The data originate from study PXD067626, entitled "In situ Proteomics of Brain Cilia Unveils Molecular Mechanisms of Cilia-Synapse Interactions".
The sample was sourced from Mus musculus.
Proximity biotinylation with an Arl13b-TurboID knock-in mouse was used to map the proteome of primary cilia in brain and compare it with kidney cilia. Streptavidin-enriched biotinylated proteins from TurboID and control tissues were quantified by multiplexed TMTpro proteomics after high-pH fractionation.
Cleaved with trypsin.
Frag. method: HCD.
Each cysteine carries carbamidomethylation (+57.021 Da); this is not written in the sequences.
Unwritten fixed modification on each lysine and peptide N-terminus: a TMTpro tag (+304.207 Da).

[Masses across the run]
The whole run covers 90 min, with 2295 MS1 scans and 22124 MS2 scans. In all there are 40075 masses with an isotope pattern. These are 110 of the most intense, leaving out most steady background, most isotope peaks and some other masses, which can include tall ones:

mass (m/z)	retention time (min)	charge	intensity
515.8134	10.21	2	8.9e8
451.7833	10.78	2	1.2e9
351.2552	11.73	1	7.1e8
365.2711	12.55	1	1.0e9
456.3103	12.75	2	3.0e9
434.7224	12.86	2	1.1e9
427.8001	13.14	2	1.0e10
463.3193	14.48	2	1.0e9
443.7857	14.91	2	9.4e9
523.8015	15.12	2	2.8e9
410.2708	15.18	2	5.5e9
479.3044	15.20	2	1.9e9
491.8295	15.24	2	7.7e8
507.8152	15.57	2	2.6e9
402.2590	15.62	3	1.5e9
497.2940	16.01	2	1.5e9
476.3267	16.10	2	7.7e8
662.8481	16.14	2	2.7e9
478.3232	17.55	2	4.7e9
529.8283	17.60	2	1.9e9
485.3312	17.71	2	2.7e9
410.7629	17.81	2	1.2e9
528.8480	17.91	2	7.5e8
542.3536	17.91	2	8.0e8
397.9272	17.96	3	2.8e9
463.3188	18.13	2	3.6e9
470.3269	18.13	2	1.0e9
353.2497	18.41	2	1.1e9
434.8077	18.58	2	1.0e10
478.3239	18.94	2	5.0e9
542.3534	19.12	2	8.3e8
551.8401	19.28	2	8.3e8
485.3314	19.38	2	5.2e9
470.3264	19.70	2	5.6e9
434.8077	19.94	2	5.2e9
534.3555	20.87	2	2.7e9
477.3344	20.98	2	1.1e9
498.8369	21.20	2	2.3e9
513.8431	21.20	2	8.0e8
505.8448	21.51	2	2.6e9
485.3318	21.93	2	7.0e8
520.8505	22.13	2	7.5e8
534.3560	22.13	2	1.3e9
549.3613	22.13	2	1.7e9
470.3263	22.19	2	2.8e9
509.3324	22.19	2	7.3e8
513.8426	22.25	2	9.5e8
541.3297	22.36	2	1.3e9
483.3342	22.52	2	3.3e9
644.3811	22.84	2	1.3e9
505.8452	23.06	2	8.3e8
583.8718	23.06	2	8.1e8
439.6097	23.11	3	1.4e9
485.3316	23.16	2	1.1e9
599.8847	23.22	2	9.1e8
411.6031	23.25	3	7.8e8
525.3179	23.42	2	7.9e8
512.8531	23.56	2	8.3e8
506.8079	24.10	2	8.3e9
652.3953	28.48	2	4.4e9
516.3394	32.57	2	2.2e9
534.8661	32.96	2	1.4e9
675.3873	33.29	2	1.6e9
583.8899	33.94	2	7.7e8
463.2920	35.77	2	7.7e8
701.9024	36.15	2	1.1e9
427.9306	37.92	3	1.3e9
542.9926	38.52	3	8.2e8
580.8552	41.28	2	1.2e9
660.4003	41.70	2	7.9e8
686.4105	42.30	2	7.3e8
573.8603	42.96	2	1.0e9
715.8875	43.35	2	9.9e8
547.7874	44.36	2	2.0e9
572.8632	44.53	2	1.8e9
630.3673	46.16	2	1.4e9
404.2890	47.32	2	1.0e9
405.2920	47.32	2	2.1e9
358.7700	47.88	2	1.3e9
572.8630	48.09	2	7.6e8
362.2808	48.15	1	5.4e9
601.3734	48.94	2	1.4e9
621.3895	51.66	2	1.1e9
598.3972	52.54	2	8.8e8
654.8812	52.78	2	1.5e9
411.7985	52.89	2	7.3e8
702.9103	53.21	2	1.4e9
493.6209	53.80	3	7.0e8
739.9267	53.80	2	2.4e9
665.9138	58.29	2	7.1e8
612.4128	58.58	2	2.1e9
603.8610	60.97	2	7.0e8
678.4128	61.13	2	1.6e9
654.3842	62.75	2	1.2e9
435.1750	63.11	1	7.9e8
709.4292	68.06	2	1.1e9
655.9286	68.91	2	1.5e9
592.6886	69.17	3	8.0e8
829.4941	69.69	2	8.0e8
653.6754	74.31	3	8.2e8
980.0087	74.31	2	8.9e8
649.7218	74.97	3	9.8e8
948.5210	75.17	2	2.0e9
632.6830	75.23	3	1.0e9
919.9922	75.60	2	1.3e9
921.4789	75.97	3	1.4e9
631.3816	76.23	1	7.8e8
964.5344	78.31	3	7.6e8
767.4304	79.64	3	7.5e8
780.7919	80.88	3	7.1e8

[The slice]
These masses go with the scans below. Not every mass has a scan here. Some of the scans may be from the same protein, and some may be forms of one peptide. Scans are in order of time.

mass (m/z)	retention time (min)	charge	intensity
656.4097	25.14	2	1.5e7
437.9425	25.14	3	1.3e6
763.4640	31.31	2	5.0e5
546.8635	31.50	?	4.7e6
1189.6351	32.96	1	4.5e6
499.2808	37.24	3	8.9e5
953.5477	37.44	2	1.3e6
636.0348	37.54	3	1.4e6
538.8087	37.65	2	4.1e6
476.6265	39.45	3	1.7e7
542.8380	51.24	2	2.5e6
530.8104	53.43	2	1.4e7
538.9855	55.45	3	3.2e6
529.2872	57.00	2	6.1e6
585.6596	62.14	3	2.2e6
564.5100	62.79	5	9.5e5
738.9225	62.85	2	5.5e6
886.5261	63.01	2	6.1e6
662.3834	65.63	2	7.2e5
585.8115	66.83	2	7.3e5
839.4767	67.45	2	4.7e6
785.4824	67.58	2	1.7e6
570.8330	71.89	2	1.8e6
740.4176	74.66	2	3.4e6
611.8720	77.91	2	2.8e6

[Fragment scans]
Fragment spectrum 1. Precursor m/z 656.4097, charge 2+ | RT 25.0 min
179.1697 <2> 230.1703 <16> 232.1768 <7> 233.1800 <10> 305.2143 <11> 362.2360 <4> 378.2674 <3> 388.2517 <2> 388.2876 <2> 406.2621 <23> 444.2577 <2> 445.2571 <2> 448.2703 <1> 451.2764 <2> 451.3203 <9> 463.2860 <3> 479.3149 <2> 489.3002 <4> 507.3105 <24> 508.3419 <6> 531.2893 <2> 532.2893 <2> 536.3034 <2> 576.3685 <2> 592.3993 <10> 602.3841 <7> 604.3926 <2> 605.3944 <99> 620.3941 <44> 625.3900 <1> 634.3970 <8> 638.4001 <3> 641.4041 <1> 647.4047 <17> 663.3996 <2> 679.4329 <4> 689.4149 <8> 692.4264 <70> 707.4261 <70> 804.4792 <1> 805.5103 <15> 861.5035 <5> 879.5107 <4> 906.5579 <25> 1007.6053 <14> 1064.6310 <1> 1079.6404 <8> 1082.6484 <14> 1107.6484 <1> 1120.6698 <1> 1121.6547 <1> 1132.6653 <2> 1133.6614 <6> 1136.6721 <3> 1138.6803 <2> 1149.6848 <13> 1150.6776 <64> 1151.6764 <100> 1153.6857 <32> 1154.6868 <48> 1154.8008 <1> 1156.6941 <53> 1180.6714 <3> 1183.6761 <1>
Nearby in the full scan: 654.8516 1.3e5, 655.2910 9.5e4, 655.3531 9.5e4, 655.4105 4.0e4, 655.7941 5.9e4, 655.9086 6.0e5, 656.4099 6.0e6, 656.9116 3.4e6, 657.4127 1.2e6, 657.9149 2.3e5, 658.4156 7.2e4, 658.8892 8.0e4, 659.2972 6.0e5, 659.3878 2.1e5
Matched peaks: y1 451.3203, y2 508.3419, y3 605.3944, y4 692.4264, y5 805.5103, y6 906.5579, b1 406.2621, b2 507.3105, b3 620.3941, b4 707.4261, b5 804.4792, b6 861.5035, b2-H2O 489.3002, b3-H2O 602.3841, b4-H2O 689.4149, a1 378.2674, a2 479.3149, a3 592.3993, a4 679.4329, prec-H2O++ 647.4047, tag ion 305.2143
Best match: TTISPGK, 0.99
From: NAD-dependent protein deacetylase sirtuin-2 (Sirt2, Q8VDQ8)

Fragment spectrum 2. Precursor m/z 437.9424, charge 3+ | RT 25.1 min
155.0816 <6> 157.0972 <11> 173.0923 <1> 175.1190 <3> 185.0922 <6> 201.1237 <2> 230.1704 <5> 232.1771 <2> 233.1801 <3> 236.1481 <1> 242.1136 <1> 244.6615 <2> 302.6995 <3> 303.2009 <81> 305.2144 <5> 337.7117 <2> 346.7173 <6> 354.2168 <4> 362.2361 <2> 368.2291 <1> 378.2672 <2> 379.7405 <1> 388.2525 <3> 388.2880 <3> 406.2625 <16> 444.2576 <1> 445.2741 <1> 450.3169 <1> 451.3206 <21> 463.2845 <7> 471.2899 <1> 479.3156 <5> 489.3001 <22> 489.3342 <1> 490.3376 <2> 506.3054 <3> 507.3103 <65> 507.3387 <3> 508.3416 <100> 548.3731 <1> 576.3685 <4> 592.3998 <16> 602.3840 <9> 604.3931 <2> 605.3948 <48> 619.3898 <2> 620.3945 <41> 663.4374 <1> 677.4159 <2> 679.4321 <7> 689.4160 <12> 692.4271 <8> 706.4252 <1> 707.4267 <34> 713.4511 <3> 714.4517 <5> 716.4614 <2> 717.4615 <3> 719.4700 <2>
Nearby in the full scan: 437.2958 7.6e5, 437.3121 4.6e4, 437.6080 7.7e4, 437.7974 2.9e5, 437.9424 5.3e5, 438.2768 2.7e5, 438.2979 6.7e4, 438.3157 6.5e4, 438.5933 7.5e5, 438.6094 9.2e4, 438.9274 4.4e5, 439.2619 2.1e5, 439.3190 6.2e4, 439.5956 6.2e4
Same neutral mass as scan 1, in a different charge state and at about the same time. Recurring here: scan 1's b1, b2, b3, b4, y1, y2, y3 and y4.
Matched peaks: y1 451.3206, y2 508.3416, y3 605.3948, y3++ 303.2009, y4 692.4271, y4++ 346.7173, b1 406.2625, b2 507.3103, b3 620.3945, b4 707.4267, y4-H2O++ 337.7117, y6-NH3++ 445.2741, b2-H2O 489.3001, b3-H2O 602.3840, b4-H2O 689.4160, a1 378.2672, a2 479.3156, a3 592.3998, a4 679.4321, int PG 155.0816, int SP-CO 157.0972, int SP 185.0922, int IS 201.1237, int SPG 242.1136, tag ion 305.2144
Best match: TTISPGK, 0.99
From: NAD-dependent protein deacetylase sirtuin-2 (Sirt2, Q8VDQ8)

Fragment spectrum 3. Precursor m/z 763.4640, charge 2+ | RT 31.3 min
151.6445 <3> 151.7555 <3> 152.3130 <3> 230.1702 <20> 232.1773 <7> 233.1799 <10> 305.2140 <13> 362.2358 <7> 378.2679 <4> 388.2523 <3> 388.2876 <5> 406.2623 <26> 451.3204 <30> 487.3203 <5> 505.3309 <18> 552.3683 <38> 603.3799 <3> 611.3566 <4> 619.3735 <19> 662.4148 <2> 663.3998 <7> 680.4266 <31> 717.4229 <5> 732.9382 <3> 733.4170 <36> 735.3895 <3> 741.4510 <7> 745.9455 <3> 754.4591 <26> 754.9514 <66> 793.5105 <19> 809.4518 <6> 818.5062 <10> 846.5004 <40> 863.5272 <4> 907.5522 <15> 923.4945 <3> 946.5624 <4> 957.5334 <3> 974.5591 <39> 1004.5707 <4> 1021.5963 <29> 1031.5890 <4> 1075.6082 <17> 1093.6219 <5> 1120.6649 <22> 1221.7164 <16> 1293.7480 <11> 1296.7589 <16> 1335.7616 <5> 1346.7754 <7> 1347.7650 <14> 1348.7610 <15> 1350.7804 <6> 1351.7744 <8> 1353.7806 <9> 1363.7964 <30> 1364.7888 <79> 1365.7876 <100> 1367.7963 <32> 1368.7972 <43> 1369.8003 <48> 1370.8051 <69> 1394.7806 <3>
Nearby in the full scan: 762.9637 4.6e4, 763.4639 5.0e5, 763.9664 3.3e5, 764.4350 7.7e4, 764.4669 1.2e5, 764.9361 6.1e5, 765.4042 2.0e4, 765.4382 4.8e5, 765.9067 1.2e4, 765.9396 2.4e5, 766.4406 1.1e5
Matched peaks: y1 451.3204, y2 552.3683, y3 680.4266, y4 793.5105, y5 907.5522, y6 1021.5963, y7 1120.6649, b1 406.2623, b2 505.3309, b3 619.3735, b4 733.4170, b5 846.5004, b6 974.5591, b7 1075.6082, y3-H2O 662.4148, y3-NH3 663.3998, y4-H2O++ 388.2523, y6-NH3 1004.5707, b2-H2O 487.3203, b6-NH3 957.5334, a1 378.2679, a5 818.5062, a6 946.5624, prec-H2O++ 754.4591, prec-NH3++ 754.9514, tag ion 305.2140
Best match: TVNNLQTK, 0.99
From: Protein RUFY3 (Rufy3, Q9D394)

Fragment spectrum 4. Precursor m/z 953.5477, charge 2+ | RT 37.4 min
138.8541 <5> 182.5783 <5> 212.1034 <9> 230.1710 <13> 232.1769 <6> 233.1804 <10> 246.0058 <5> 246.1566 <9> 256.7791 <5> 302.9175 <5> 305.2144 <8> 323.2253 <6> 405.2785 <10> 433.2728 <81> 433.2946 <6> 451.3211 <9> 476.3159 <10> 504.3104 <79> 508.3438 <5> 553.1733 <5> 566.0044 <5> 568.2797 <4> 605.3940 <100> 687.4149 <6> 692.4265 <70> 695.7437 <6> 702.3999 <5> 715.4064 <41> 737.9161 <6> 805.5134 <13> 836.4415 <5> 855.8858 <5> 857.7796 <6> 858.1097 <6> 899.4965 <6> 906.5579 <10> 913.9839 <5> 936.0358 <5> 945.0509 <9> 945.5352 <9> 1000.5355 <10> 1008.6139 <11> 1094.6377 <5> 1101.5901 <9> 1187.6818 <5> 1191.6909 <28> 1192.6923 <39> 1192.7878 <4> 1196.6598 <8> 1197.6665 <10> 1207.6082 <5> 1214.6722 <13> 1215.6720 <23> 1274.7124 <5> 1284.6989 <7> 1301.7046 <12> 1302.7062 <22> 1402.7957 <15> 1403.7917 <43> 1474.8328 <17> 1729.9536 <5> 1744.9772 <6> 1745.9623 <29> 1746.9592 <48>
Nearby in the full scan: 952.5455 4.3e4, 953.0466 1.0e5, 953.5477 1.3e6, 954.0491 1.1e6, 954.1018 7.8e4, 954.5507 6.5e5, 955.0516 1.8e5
Relative to scan 2, the neutral mass is about 594.28 Da heavier. Shared peaks include that scan's y1, y2, y3 and y4. Shifted by that mass: scan 2's b1 to 1000.5355 (b7 here), b2 to 1101.5901 (b8 here), b3 to 1214.6722 (b9 here), b4 to 1301.7046 (b10 here).
Matched peaks: y1 451.3211, y2 508.3438, y3 605.3940, y4 692.4265, y5 805.5134, y6 906.5579, y8 1094.6377, y9 1191.6909, y11 1402.7957, b1 433.2728, b2 504.3104, b4 715.4064, b6 899.4965, b7 1000.5355, b8 1101.5901, b9 1214.6722, b10 1301.7046, b9-H2O 1196.6598, a1 405.2785, a2 476.3159, a4 687.4149, int PN 212.1034, tag ion 305.2144, y9 M+1 1192.6923, b9-H2O M+1 1197.6665
Best match: QAPNPSTTISPGK, 0.99
From: NAD-dependent protein deacetylase sirtuin-2 (Sirt2, Q8VDQ8)

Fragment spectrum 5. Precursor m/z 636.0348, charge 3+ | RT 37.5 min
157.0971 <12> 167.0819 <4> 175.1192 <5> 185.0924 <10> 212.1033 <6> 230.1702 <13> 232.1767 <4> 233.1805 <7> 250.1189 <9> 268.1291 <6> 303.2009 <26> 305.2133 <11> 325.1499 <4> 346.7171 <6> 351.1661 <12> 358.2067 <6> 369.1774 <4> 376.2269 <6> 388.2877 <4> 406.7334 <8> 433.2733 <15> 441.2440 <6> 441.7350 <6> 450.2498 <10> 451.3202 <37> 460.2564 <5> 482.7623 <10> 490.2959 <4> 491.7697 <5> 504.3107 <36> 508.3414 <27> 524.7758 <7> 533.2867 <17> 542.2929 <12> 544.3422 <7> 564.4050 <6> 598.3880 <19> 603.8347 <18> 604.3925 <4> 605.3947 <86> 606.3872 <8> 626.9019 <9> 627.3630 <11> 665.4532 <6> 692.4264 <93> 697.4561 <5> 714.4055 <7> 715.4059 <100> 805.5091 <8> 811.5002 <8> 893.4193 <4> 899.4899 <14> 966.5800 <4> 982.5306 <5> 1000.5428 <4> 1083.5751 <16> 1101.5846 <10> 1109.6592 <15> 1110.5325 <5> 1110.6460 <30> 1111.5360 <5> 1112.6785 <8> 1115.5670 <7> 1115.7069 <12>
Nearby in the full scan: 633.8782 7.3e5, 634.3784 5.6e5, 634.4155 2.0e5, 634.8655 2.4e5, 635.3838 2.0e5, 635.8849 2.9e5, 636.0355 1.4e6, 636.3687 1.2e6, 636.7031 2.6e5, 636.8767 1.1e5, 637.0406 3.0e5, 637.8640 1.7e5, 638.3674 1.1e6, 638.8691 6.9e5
The same neutral mass as scan 4, at another charge and at about the same time. Shared peaks include that scan's b6, b7, b8, y1, y2, y3, y4 and y5.
Matched peaks: y1 451.3202, y2 508.3414, y3 605.3947, y3++ 303.2009, y4 692.4264, y4++ 346.7171, y5 805.5091, b1 433.2733, b2 504.3107, b4 715.4059, b6 899.4899, b7 1000.5428, b8 1101.5846, b7-H2O 982.5306, b8-H2O 1083.5751, int PS-CO 157.0971, int PS-H2O 167.0819, int PS 185.0924, int PN 212.1033, tag ion 305.2133
Best match: QAPNPSTTISPGK, 0.99
From: NAD-dependent protein deacetylase sirtuin-2 (Sirt2, Q8VDQ8)

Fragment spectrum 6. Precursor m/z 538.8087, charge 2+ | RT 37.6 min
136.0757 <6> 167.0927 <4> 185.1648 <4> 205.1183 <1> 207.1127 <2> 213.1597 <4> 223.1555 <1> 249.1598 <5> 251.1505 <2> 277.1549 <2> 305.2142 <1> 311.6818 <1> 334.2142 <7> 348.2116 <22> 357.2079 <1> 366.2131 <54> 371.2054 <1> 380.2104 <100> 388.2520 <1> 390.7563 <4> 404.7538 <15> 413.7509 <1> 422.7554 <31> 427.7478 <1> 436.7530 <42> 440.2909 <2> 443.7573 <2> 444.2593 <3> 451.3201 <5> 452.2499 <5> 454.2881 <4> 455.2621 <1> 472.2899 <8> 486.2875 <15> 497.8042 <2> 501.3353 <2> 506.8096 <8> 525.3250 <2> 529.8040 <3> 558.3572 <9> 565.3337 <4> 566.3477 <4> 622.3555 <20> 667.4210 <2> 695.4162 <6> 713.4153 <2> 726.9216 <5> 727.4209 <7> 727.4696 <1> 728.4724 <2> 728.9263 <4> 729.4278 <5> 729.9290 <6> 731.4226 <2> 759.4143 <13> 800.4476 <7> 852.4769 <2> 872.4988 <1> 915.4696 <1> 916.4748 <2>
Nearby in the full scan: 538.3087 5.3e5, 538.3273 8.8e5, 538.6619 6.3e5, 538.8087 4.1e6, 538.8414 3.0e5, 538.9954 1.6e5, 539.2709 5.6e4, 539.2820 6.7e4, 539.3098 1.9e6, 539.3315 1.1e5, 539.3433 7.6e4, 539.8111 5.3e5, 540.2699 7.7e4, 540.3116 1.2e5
Matched peaks: y2 205.1183, y4 455.2621, b1 452.2499, b2 565.3337, b3 622.3555, b4 759.4143, b4++ 380.2104, b5 872.4988, b5++ 436.7530, b6++ 486.2875, b2-CH4SO 501.3353, b3-CH4SO 558.3572, b4-CH4SO 695.4162, b4-H2O++ 371.2054, b5-H2O++ 427.7478, a4 731.4226, prec-CH4SO++ 506.8096, prec-H2O++ 529.8040, int LV-CO 185.1648, int LV 213.1597, int HL-CO 223.1555, int HL 251.1505, tag ion 305.2142
Best match: M[Oxidation]LGHLVS, 0.98
From: Serine/threonine-protein kinase mTOR (Mtor, Q9JLN9)

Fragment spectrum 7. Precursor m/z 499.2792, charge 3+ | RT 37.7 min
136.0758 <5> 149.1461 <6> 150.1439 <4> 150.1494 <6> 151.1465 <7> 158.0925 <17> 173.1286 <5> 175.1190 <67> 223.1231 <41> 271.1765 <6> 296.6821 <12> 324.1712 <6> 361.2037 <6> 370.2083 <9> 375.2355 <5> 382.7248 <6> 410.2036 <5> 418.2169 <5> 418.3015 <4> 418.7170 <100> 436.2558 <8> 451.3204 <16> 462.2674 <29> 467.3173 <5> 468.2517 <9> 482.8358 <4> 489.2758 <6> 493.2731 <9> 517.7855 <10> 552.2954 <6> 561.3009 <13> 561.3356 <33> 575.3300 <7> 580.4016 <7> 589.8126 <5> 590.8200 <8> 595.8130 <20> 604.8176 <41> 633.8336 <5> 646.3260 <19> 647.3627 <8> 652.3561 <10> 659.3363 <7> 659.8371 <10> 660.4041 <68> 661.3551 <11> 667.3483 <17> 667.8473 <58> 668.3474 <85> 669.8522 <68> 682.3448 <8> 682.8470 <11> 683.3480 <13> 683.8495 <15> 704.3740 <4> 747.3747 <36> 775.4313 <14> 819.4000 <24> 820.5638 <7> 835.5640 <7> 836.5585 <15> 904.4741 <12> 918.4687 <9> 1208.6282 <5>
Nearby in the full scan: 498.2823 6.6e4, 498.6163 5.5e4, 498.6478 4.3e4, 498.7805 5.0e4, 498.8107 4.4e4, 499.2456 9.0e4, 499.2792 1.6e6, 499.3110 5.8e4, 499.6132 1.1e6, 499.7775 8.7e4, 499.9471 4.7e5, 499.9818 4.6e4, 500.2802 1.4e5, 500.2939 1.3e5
Matched peaks: y1 175.1190, y3 375.2355, y4 462.2674, y5 561.3356, y6 660.4041, y7 775.4313, y8 904.4741, b1 436.2558, b2++ 296.6821, b3++ 361.2037, b4++ 418.7170, b5++ 468.2517, b6++ 517.7855, b7++ 561.3009, b8 1208.6282, b8++ 604.8176, b9++ 661.3551, y1-NH3 158.0925, y2-NH3 271.1765, y4-NH3++ 223.1231, b2-NH3 575.3300, b3-NH3 704.3740, b4-NH3 819.4000, b4-NH3++ 410.2036, b5-NH3 918.4687, b7-H2O++ 552.2954, b8-H2O++ 595.8130, b9-H2O++ 652.3561, prec-H2O+++ 493.2731
Best match: MREDVVSSIR, 0.99
From: Mitochondrial import receptor subunit TOM5 homolog (Tomm5, B1AXP6)

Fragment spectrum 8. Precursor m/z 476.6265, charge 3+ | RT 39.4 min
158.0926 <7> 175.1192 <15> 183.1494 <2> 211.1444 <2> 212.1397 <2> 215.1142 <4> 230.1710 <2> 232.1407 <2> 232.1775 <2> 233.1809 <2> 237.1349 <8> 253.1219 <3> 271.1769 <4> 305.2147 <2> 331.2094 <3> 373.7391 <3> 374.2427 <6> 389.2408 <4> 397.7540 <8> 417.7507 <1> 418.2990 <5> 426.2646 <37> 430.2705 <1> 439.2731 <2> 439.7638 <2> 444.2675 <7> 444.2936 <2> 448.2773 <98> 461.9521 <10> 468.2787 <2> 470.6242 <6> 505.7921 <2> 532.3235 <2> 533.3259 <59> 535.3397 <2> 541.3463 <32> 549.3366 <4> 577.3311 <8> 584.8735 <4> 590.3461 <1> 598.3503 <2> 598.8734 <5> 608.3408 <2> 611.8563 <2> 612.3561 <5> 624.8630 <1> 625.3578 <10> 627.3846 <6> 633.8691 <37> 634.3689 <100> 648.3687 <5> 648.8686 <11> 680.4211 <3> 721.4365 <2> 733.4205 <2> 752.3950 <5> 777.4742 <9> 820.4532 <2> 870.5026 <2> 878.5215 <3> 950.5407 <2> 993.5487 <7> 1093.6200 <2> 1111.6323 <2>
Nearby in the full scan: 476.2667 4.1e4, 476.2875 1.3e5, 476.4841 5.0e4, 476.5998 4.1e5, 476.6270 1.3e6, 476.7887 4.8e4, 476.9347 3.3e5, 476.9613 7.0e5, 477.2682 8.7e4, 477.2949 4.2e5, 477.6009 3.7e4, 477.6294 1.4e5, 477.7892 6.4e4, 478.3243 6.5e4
Matched peaks: y1 175.1192, y2 232.1407, y3 331.2094, y4 444.2936, y5 541.3463, y5++ 271.1769, y7++ 397.7540, y8++ 448.2773, y9++ 505.7921, b1 418.2990, b2 533.3259, b3 634.3689, b5++ 444.2675, b7++ 549.3366, b8++ 598.8734, b9++ 627.3846, y1-NH3 158.0926, y2-NH3 215.1142, y6-NH3 680.4211, y7-NH3 777.4742, y7-NH3++ 389.2408, y8-NH3 878.5215, y8-H2O++ 439.2731, y8-NH3++ 439.7638, y9-NH3 993.5487, b5-NH3 870.5026, prec-H2O+++ 470.6242, int PL-CO 183.1494, int PL 211.1444, tag ion 305.2147
Best match: IDTPRPLVGR, 0.99
From: Serine/threonine-protein kinase mTOR (Mtor, Q9JLN9)

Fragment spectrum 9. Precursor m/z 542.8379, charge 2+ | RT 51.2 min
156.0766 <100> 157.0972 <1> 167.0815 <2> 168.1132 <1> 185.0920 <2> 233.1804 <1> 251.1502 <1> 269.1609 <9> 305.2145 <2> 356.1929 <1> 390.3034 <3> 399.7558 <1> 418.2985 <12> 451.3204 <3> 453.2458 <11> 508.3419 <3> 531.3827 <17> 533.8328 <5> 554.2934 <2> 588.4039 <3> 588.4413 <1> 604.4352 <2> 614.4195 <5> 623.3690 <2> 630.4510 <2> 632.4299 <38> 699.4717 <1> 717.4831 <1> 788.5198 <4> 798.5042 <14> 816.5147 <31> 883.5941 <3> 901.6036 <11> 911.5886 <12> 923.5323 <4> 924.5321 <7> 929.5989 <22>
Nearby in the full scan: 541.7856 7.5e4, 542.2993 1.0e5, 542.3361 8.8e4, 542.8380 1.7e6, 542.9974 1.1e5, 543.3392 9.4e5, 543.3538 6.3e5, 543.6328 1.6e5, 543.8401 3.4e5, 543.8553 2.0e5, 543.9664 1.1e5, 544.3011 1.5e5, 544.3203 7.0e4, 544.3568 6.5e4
Matched peaks: y1 156.0766, y2 269.1609, y3 356.1929, y4 453.2458, y5 554.2934, b1 418.2985, b2 531.3827, b3 632.4299, b5 816.5147, b6 929.5989, y2-H2O 251.1502, b3-H2O 614.4195, b5-H2O 798.5042, b6-H2O 911.5886, a1 390.3034, a3 604.4352, a5 788.5198, a6 901.6036, prec-H2O++ 533.8328, int PS-CO 157.0972, int PS-H2O 167.0815, int PS 185.0920, tag ion 305.2145
Best match: LLTPSIH, 0.99
From: Serine/threonine-protein kinase mTOR (Mtor, Q9JLN9)

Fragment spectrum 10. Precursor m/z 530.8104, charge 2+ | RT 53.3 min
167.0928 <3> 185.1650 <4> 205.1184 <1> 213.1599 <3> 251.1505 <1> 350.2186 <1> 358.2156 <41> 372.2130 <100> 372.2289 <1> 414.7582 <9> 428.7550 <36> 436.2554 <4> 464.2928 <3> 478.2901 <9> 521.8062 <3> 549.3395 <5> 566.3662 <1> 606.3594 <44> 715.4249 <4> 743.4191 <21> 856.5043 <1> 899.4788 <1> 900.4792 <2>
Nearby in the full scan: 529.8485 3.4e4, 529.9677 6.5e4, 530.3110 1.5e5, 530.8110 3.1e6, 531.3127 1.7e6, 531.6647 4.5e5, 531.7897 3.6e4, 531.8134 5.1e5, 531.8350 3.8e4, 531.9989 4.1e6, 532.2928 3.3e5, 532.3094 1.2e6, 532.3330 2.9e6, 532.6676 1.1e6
Relative to scan 6, this peptide measures about 16.00 Da lighter. Recurring here: scan 6's y2. Shifted by that mass, divided by the ion's charge: scan 6's b1 to 436.2554, b2 to 549.3395, b3 to 606.3594, b4 to 743.4191, b4++ to 372.2130.
Matched peaks: y2 205.1184, b1 436.2554, b2 549.3395, b3 606.3594, b4 743.4191, b4++ 372.2130, b5 856.5043, b5++ 428.7550, b6++ 478.2901, a4 715.4249, prec-H2O++ 521.8062, int LV-CO 185.1650, int LV 213.1599, int HL 251.1505, int HLV 350.2186
Best match: MLGHLVS, 0.99
From: Serine/threonine-protein kinase mTOR (Mtor, Q9JLN9)

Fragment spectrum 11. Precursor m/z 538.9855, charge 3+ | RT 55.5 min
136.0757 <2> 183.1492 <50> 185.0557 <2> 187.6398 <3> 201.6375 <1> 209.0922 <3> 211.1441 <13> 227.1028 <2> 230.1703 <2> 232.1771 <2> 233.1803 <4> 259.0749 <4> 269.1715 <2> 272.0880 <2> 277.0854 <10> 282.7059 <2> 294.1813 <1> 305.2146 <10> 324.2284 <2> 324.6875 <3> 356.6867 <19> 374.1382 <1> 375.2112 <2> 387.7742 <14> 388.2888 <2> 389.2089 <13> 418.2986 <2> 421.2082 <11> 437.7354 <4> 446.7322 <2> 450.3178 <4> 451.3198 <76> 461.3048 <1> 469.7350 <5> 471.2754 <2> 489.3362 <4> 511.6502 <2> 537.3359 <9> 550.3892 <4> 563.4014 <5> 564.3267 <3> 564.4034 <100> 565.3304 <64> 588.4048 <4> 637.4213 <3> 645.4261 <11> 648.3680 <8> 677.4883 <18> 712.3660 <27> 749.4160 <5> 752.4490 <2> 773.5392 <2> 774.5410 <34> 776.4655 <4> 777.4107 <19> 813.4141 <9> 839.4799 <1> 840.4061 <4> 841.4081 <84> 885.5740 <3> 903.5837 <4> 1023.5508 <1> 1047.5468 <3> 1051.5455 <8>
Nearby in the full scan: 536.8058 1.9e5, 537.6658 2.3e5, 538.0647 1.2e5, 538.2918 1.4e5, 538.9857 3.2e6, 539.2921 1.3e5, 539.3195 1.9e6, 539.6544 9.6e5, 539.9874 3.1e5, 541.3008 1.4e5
Matched peaks: y1 451.3198, y2 564.4034, y2++ 282.7059, y3 677.4883, y4 774.5410, y4++ 387.7742, y5 903.5837, b2 565.3304, b3 712.3660, b4 841.4081, b6 1051.5455, y5-H2O 885.5740, b3-CH4SO 648.3680, b4-CH4SO 777.4107, a2 537.3359, a4 813.4141, a6 1023.5508, int PI-CO 183.1492, int EP-H2O 209.0922, int PI 211.1441, int EP 227.1028, int M[Oxidation]E-H2O 259.0749, int M[Oxidation]E 277.0854, int PIL 324.2284, int M[Oxidation]EP 374.1382, imm(Y) 136.0757, tag ion 305.2146
Best match: PYM[Oxidation]EPILK, 0.99
From: Serine/threonine-protein kinase mTOR (Mtor, Q9JLN9)

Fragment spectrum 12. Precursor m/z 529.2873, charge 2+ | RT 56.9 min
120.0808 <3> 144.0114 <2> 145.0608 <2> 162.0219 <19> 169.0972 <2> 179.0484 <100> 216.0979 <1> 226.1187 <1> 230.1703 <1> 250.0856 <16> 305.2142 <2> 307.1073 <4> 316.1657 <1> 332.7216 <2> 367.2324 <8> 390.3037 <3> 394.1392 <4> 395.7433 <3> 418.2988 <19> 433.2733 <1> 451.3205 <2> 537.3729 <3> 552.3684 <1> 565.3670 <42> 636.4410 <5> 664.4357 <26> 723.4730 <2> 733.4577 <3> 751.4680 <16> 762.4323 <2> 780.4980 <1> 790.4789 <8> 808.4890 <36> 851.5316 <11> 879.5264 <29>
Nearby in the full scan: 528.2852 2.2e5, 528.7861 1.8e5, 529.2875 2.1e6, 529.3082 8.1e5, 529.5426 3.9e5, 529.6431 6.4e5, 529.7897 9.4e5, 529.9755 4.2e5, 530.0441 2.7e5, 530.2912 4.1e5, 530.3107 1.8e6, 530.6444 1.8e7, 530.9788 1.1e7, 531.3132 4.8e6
Matched peaks: y1 179.0484, y2 250.0856, y3 307.1073, y4 394.1392, b1 418.2988, b2 565.3670, b3 664.4357, b4 751.4680, b5 808.4890, b6 879.5264, b4-H2O 733.4577, b5-H2O 790.4789, a1 390.3037, a2 537.3729, a3 636.4410, a4 723.4730, a5 780.4980, a6 851.5316, int SG 145.0608, int SGA 216.0979, imm(F) 120.0808, tag ion 305.2142
Best match: LFVSGAC, 0.99
From: Guanine nucleotide-binding protein G(I)/G(S)/G(T) subunit beta-1 (Gnb1, P62874)

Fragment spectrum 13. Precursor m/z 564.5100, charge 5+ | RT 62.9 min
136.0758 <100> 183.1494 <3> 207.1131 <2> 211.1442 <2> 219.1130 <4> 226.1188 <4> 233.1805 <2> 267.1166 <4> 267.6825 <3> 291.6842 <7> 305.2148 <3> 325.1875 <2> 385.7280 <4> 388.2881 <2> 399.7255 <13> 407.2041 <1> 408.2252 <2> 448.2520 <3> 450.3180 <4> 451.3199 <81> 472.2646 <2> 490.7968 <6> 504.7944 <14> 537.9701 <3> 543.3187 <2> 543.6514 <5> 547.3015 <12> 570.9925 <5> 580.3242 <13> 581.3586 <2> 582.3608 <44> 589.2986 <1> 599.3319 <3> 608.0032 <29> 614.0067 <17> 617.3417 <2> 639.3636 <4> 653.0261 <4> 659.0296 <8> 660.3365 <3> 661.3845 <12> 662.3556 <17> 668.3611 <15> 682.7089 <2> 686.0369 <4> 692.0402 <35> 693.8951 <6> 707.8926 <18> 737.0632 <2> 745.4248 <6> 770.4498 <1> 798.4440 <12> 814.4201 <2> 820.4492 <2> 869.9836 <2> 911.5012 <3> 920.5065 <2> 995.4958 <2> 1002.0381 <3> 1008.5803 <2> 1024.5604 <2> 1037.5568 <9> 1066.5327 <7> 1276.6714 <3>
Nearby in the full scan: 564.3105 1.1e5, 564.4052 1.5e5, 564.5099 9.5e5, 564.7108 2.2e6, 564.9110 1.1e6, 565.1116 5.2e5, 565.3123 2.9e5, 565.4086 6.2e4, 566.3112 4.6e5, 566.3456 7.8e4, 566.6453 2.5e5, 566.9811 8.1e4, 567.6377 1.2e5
Matched peaks: y1 451.3199, y2 582.3608, y2++ 291.6842, y3 745.4248, b3 661.3845, b4 798.4440, b4++ 399.7255, b5++ 448.2520, b6 1008.5803, b6++ 504.7944, b9++ 639.3636, b10++ 707.8926, b10+++ 472.2646, b12++ 820.4492, b12+++ 547.3015, b13++ 869.9836, b13+++ 580.3242, b14++ 920.5065, b14+++ 614.0067, b15++ 1002.0381, b15+++ 668.3611, b16++ 1037.5568, b16+++ 692.0402, b14-H2O++ 911.5012, a4 770.4498, int PL-CO 183.1494, int PL 211.1442, int PQ 226.1188, int PQV 325.1875, int PTAH 407.2041, int PQVTY 589.2986, int PLPTAH 617.3417, int PQVTYA 660.3365, imm(Y) 136.0758, tag ion 305.2148
Best match: QLDHPLPTAHPQVTYAYMK, 0.99
From: Serine/threonine-protein kinase mTOR (Mtor, Q9JLN9)

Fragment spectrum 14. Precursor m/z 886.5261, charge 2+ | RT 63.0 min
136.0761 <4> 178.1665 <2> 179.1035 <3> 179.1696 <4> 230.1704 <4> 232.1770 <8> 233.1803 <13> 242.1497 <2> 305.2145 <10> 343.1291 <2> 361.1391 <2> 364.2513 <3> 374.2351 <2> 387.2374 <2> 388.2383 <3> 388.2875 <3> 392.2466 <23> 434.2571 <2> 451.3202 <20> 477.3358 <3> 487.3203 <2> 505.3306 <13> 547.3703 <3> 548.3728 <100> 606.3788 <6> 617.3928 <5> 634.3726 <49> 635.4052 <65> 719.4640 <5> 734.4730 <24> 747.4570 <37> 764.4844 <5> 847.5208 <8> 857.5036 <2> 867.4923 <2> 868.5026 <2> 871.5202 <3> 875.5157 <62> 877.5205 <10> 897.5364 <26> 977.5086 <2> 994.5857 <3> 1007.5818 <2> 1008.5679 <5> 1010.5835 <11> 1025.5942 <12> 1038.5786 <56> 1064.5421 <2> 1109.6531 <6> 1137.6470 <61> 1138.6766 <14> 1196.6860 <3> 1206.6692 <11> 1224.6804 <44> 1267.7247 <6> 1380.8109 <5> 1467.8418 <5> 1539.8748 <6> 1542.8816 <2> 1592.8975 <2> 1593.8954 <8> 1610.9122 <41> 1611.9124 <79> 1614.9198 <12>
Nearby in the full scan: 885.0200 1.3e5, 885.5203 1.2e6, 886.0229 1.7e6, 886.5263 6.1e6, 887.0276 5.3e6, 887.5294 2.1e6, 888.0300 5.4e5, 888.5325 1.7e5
Matched peaks: y1 451.3202, y2 548.3728, y3 635.4052, y4 734.4730, y5 897.5364, y6 1025.5942, y7 1138.6766, y8 1267.7247, y9 1380.8109, b1 392.2466, b2 505.3306, b3 634.3726, b4 747.4570, b5 875.5157, b6 1038.5786, b7 1137.6470, b8 1224.6804, y3-H2O 617.3928, y6-H2O 1007.5818, y6-NH3 1008.5679, b2-H2O 487.3203, b5-H2O 857.5036, b8-H2O 1206.6692, a1 364.2513, a2 477.3358, a3 606.3788, a4 719.4640, a5 847.5208, a6 1010.5835, a7 1109.6531, a8 1196.6860, prec-H2O++ 877.5205, int LQ 242.1497, imm(Y) 136.0761, tag ion 305.2145
Best match: SLELQYVSPK, 0.99
From: Serine/threonine-protein kinase mTOR (Mtor, Q9JLN9)

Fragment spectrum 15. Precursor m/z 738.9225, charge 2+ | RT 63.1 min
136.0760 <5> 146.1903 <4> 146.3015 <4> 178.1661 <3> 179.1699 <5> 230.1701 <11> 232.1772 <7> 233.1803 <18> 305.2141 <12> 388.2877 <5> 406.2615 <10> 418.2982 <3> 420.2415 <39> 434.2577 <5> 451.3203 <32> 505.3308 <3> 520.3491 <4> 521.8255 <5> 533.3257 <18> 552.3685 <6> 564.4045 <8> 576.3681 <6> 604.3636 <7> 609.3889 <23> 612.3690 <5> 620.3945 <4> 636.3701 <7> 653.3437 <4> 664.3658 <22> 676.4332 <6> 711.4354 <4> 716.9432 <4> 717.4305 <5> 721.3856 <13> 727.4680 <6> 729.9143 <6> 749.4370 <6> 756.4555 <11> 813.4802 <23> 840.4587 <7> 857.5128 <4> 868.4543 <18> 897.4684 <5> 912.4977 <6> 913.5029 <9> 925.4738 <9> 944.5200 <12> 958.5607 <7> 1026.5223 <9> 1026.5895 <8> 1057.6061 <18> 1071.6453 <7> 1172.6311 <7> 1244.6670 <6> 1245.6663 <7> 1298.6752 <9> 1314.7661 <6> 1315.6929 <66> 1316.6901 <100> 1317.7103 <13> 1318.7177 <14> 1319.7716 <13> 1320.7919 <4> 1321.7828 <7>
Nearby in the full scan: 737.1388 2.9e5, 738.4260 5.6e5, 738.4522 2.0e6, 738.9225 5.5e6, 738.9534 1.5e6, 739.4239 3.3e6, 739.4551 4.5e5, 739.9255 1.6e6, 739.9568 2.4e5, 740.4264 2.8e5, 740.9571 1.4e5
Matched peaks: y1 451.3203, y2 552.3685, y3 609.3889, y4 756.4555, y5 813.4802, y6 944.5200, y7 1057.6061, b1 420.2415, b2 533.3257, b3 664.3658, b4 721.3856, b5 868.4543, b6 925.4738, b7 1026.5223, a2 505.3308, a3 636.3701, a5 840.4587, prec-H2O++ 729.9143, tag ion 305.2141
Best match: DLMGFGTK, 0.99
From: Serine/threonine-protein kinase mTOR (Mtor, Q9JLN9)

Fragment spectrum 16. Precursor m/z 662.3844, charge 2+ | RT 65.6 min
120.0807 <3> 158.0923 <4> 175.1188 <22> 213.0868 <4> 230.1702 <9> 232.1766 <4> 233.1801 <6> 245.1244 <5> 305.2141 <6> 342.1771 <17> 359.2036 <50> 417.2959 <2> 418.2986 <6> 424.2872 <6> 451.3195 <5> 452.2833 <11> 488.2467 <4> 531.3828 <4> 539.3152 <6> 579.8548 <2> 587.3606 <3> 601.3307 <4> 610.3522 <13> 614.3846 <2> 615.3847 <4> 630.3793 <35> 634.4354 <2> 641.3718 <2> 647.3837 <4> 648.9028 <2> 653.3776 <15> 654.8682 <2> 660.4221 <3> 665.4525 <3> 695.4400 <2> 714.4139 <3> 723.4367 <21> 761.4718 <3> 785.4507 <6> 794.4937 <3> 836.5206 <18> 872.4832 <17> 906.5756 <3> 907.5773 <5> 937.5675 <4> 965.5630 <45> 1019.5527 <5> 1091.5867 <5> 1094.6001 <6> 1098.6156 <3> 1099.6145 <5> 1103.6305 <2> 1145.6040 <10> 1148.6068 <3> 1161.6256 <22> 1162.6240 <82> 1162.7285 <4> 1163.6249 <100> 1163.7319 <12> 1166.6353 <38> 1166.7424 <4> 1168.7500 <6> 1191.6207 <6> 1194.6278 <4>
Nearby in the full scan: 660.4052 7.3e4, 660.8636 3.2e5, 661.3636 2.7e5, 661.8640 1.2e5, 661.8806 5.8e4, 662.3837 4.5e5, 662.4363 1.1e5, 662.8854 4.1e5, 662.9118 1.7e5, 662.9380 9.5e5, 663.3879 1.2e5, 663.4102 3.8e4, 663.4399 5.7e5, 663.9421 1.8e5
Matched peaks: y1 175.1188, y3 359.2036, y4 488.2467, y5 601.3307, y6 714.4139, y7 785.4507, y8 872.4832, b1 452.2833, b2 539.3152, b3 610.3522, b4 723.4367, b5 836.5206, b6 965.5630, y1-NH3 158.0923, y2-NH3 245.1244, y3-NH3 342.1771, a1 424.2872, a4 695.4400, a6 937.5675, prec-H2O++ 653.3776, imm(F) 120.0807, tag ion 305.2141
Best match: FSALLEPSR, 0.99
From: Microtubule-associated serine/threonine-protein kinase 1 (Mast1, Q9R1L5)

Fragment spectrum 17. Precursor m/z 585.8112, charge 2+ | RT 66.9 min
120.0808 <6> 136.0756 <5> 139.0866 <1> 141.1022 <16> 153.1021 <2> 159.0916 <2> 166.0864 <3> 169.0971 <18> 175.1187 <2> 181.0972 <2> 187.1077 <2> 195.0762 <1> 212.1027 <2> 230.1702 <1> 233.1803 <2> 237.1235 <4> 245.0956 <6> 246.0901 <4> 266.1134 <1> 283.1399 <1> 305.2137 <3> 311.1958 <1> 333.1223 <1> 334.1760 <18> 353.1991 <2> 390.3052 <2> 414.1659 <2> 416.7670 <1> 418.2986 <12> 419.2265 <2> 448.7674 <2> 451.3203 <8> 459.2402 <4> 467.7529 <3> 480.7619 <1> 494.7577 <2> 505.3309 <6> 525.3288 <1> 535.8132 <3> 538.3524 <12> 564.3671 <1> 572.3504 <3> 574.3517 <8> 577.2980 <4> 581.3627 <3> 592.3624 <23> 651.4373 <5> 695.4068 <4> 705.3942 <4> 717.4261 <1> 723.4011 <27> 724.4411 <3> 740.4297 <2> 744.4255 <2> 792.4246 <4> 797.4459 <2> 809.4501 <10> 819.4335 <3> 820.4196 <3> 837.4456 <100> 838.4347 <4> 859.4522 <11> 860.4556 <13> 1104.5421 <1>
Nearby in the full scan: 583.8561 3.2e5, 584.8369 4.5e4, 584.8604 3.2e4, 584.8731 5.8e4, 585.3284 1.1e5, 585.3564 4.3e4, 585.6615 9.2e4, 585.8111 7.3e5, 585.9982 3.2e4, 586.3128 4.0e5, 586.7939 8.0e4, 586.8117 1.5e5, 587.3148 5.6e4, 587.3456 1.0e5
Matched peaks: y1 166.0864, y2 237.1235, y3 334.1760, b1 418.2986, b2 505.3309, b3 592.3624, b4 723.4011, b5 837.4456, b3-H2O 574.3517, b4-H2O 705.3942, b5-H2O 819.4335, b5-NH3 820.4196, a1 390.3052, a3 564.3671, a4 695.4068, a5 809.4501, prec-NH3++ 577.2980, int PA-CO 141.1022, int PA 169.0971, int NP 212.1027, int MN 246.0901, int NPA 283.1399, int SMN 333.1223, imm(F) 120.0808, tag ion 305.2137
Best match: LSSMNPAF, 0.99
From: Serine/threonine-protein kinase mTOR (Mtor, Q9JLN9)

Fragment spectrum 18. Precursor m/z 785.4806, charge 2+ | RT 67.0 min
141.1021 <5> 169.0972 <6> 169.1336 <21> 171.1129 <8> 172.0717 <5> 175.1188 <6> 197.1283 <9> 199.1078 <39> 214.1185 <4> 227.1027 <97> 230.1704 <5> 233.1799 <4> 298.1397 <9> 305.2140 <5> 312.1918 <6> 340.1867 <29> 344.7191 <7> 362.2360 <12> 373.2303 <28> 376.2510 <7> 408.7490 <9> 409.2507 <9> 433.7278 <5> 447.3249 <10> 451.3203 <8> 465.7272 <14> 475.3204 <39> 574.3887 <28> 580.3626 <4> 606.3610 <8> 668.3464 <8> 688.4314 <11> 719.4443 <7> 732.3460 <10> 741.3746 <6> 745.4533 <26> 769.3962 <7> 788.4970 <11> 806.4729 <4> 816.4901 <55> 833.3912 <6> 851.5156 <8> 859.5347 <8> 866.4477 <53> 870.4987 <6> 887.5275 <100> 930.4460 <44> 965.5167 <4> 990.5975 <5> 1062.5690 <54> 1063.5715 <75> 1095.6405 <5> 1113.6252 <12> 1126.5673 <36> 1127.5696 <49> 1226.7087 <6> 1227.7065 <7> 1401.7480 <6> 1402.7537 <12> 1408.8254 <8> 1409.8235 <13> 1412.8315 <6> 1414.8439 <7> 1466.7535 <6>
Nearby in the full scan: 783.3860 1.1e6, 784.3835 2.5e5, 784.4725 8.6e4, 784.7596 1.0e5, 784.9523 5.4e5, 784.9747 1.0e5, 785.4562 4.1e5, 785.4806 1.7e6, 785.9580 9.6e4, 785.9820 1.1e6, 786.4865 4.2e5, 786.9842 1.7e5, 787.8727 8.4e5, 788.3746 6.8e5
Matched peaks: y1 451.3203, y2 580.3626, y5 851.5156, y7 1095.6405, b1 376.2510, b2 475.3204, b3 606.3610, b4 719.4443, b5 806.4729, b7 990.5975, a2 447.3249, tag ion 305.2140
Best match: AVMISAIEK, 0.90
From: Splicing factor 3B subunit 3 (Sf3b3, Q921M3)
Probably co-isolated: GIVNGAAPELPVPTGGPM[Oxidation]AGAR (3+, m/z 784.76): y1 175.1188, b3 574.3887, b4 688.4314, y8 732.3460, b5 745.4533, b6 816.4901, y9 833.3912, b7 887.5275, y10 930.4460, b9 1113.6252, y12 1126.5673, b10 1226.7087

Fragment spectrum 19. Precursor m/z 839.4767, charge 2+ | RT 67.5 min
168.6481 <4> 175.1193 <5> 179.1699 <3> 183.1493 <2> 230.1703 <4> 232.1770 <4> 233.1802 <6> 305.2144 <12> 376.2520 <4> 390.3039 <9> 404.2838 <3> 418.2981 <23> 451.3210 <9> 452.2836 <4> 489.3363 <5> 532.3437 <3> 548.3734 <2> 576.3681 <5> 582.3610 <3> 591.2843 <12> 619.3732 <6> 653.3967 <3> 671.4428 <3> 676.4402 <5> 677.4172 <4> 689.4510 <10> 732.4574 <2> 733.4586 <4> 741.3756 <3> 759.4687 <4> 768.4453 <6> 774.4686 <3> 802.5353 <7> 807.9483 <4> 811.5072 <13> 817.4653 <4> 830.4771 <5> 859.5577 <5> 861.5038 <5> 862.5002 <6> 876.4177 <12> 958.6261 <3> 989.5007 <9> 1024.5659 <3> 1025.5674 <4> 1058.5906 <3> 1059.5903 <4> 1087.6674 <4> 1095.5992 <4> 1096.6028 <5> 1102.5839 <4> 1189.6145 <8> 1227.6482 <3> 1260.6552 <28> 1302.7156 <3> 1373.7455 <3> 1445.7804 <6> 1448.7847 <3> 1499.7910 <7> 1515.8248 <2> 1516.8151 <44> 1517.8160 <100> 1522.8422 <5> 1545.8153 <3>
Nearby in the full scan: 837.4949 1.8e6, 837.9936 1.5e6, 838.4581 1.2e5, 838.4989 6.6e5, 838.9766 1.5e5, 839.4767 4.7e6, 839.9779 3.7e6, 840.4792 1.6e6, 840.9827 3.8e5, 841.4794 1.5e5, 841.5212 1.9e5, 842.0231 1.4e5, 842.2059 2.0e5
Matched peaks: y1 175.1193, y6 591.2843, y9 876.4177, y10 989.5007, y11 1102.5839, y12 1189.6145, y13 1260.6552, b1 418.2981, b2 489.3363, b3 576.3681, b4 689.4510, b5 802.5353, b6 859.5577, b7 958.6261, b8 1087.6674, b4-H2O 671.4428, a1 390.3039, a3 548.3734, prec-H2O++ 830.4771, tag ion 305.2144
Best match: IASLIGVEGGNSTR, 0.99
From: Serine/threonine-protein kinase mTOR (Mtor, Q9JLN9)

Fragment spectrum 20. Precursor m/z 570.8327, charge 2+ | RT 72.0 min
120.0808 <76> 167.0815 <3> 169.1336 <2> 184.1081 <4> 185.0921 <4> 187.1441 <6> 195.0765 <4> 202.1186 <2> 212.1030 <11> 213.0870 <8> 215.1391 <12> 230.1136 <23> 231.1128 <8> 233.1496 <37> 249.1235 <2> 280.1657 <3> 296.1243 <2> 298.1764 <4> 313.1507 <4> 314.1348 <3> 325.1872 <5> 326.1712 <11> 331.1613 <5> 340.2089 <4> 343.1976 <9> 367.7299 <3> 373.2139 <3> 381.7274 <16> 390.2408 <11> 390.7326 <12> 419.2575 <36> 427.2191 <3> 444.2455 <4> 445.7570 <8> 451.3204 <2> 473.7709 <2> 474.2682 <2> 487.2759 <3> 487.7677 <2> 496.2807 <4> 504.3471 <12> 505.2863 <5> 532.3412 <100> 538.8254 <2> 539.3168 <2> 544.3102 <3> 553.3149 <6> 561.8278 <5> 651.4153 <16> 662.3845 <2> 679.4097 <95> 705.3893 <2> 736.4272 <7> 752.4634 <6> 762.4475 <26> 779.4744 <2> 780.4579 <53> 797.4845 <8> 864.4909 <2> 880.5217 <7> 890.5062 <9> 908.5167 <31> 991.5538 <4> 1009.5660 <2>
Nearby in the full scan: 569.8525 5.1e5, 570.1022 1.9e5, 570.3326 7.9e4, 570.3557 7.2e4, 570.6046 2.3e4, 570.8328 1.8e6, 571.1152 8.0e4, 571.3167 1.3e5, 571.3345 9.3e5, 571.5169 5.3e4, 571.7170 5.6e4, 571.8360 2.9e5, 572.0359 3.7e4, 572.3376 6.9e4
Matched peaks: y2 233.1496, b1 419.2575, b2 532.3412, b3 679.4097, b4 780.4579, b5 908.5167, b6 1009.5660, y2-H2O 215.1391, y3-H2O 343.1976, y4-H2O 444.2455, b3-NH3 662.3845, b4-H2O 762.4475, b5-H2O 890.5062, b6-H2O 991.5538, a2 504.3471, a3 651.4153, a4 752.4634, a5 880.5217, prec-H2O++ 561.8278, int TQ-CO 202.1186, int TQ-H2O 212.1030, int TQ 230.1136, int FT-H2O 231.1128, int FT 249.1235, int TQT-H2O 313.1507, int TQT 331.1613, imm(F) 120.0808
Best match: NLFTQTL, 0.99
From: NAD-dependent protein deacetylase sirtuin-2 (Sirt2, Q8VDQ8)

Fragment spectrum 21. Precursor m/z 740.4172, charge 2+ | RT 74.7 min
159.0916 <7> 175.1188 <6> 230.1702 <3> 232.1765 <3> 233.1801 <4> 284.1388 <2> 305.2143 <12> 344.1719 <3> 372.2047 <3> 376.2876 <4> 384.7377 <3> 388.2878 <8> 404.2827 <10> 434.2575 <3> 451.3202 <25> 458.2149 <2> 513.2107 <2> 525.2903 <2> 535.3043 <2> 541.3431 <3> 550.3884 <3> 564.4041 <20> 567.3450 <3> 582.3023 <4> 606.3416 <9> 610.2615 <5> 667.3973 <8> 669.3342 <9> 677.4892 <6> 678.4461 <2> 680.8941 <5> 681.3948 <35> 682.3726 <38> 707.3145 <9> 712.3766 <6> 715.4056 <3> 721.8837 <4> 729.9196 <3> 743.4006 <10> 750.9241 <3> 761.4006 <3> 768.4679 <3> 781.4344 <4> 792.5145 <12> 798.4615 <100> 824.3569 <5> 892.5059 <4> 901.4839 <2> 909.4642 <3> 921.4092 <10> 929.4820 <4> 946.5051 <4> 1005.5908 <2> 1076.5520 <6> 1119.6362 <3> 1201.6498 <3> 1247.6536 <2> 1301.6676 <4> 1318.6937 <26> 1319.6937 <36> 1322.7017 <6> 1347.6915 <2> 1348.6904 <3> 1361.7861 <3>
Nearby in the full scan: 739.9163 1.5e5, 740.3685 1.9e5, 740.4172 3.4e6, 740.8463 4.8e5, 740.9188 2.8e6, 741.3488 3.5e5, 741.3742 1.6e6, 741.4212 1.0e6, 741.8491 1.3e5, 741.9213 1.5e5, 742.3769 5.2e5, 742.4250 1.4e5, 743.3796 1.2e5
Matched peaks: y1 175.1188, y6 798.4615, y8 1076.5520, b1 404.2827, b2 567.3450, b3 682.3726, b5 892.5059, b6 1005.5908, b7 1119.6362, y2-NH3 344.1719, y3-NH3 458.2149, y6-NH3 781.4344, a1 376.2876, imm(W) 159.0916, tag ion 305.2143
Best match: VYDPLLNWR, 0.99
From: Serine/threonine-protein kinase mTOR (Mtor, Q9JLN9)

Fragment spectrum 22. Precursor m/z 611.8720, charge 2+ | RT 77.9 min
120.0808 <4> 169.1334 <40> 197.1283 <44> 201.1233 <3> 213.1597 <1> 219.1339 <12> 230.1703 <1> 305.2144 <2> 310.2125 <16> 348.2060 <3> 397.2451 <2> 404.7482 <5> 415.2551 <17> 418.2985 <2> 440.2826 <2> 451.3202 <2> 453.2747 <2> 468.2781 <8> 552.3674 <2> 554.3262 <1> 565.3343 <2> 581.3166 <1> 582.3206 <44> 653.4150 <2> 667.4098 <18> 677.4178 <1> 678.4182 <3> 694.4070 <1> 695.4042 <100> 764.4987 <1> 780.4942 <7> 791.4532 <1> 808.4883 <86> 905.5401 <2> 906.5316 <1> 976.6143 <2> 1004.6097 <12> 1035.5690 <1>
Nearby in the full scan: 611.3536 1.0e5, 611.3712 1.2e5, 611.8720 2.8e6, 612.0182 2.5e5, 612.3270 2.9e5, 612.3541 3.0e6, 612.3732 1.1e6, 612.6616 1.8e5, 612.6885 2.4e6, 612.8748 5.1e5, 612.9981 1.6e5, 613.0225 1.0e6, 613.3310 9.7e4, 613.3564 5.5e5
Matched peaks: y2 219.1339, y4 415.2551, b1 468.2781, b2 582.3206, b3 695.4042, b4 808.4883, b5 905.5401, b6 1004.6097, y2-H2O 201.1233, y4-H2O 397.2451, a1 440.2826, a2 554.3262, a3 667.4098, a4 780.4942, a6 976.6143, int PV-CO 169.1334, int PV 197.1283, int VL 213.1597, int IPV 310.2125, tag ion 305.2144
Best match: YNIIPVLS, 0.99
From: V-type proton ATPase subunit H (Atp6v1h, Q8BVE3)

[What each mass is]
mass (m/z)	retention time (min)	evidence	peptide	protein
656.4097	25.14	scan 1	TTISPGK	Sirt2
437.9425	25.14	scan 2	TTISPGK	Sirt2
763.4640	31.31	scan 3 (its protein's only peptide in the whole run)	TVNNLQTK	Rufy3 (rests on one peptide)
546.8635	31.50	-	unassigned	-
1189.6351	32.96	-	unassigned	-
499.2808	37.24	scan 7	MREDVVSSIR	Tomm5
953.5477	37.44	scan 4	QAPNPSTTISPGK	Sirt2
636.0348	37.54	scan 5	QAPNPSTTISPGK	Sirt2
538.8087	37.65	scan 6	M[Oxidation]LGHLVS	Mtor
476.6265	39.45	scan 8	IDTPRPLVGR	Mtor
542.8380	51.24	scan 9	LLTPSIH	Mtor
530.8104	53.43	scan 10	MLGHLVS	Mtor
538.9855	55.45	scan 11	PYM[Oxidation]EPILK	Mtor
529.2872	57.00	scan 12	LFVSGAC	Gnb1
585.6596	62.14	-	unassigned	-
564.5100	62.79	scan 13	QLDHPLPTAHPQVTYAYMK	Mtor
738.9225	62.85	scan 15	DLMGFGTK	Mtor
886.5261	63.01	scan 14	SLELQYVSPK	Mtor
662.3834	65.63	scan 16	FSALLEPSR	Mast1
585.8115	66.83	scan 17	LSSMNPAF	Mtor
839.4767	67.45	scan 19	IASLIGVEGGNSTR	Mtor
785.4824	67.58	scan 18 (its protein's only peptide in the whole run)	AVMISAIEK	Sf3b3 (rests on one peptide)
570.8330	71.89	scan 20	NLFTQTL	Sirt2
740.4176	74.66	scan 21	VYDPLLNWR	Mtor
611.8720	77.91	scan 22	YNIIPVLS	Atp6v1h

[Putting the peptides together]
- Scans 1, 2, 4, 5 and 20: 3 peptides of NAD-dependent protein deacetylase sirtuin-2 (Sirt2, Q8VDQ8). These scans cover residues 43-49 and 359-371 of its 389 residues.
- Scans 6, 8, 9, 10, 11, 13, 14, 15, 17, 19 and 21: 10 peptides of Serine/threonine-protein kinase mTOR (Mtor, Q9JLN9). These scans cover residues 90-103, 302-309, 629-635, 718-725, 756-762, 770-777, 1684-1702, 1946-1955, 2120-2129 and 2422-2430 of its 2549 residues.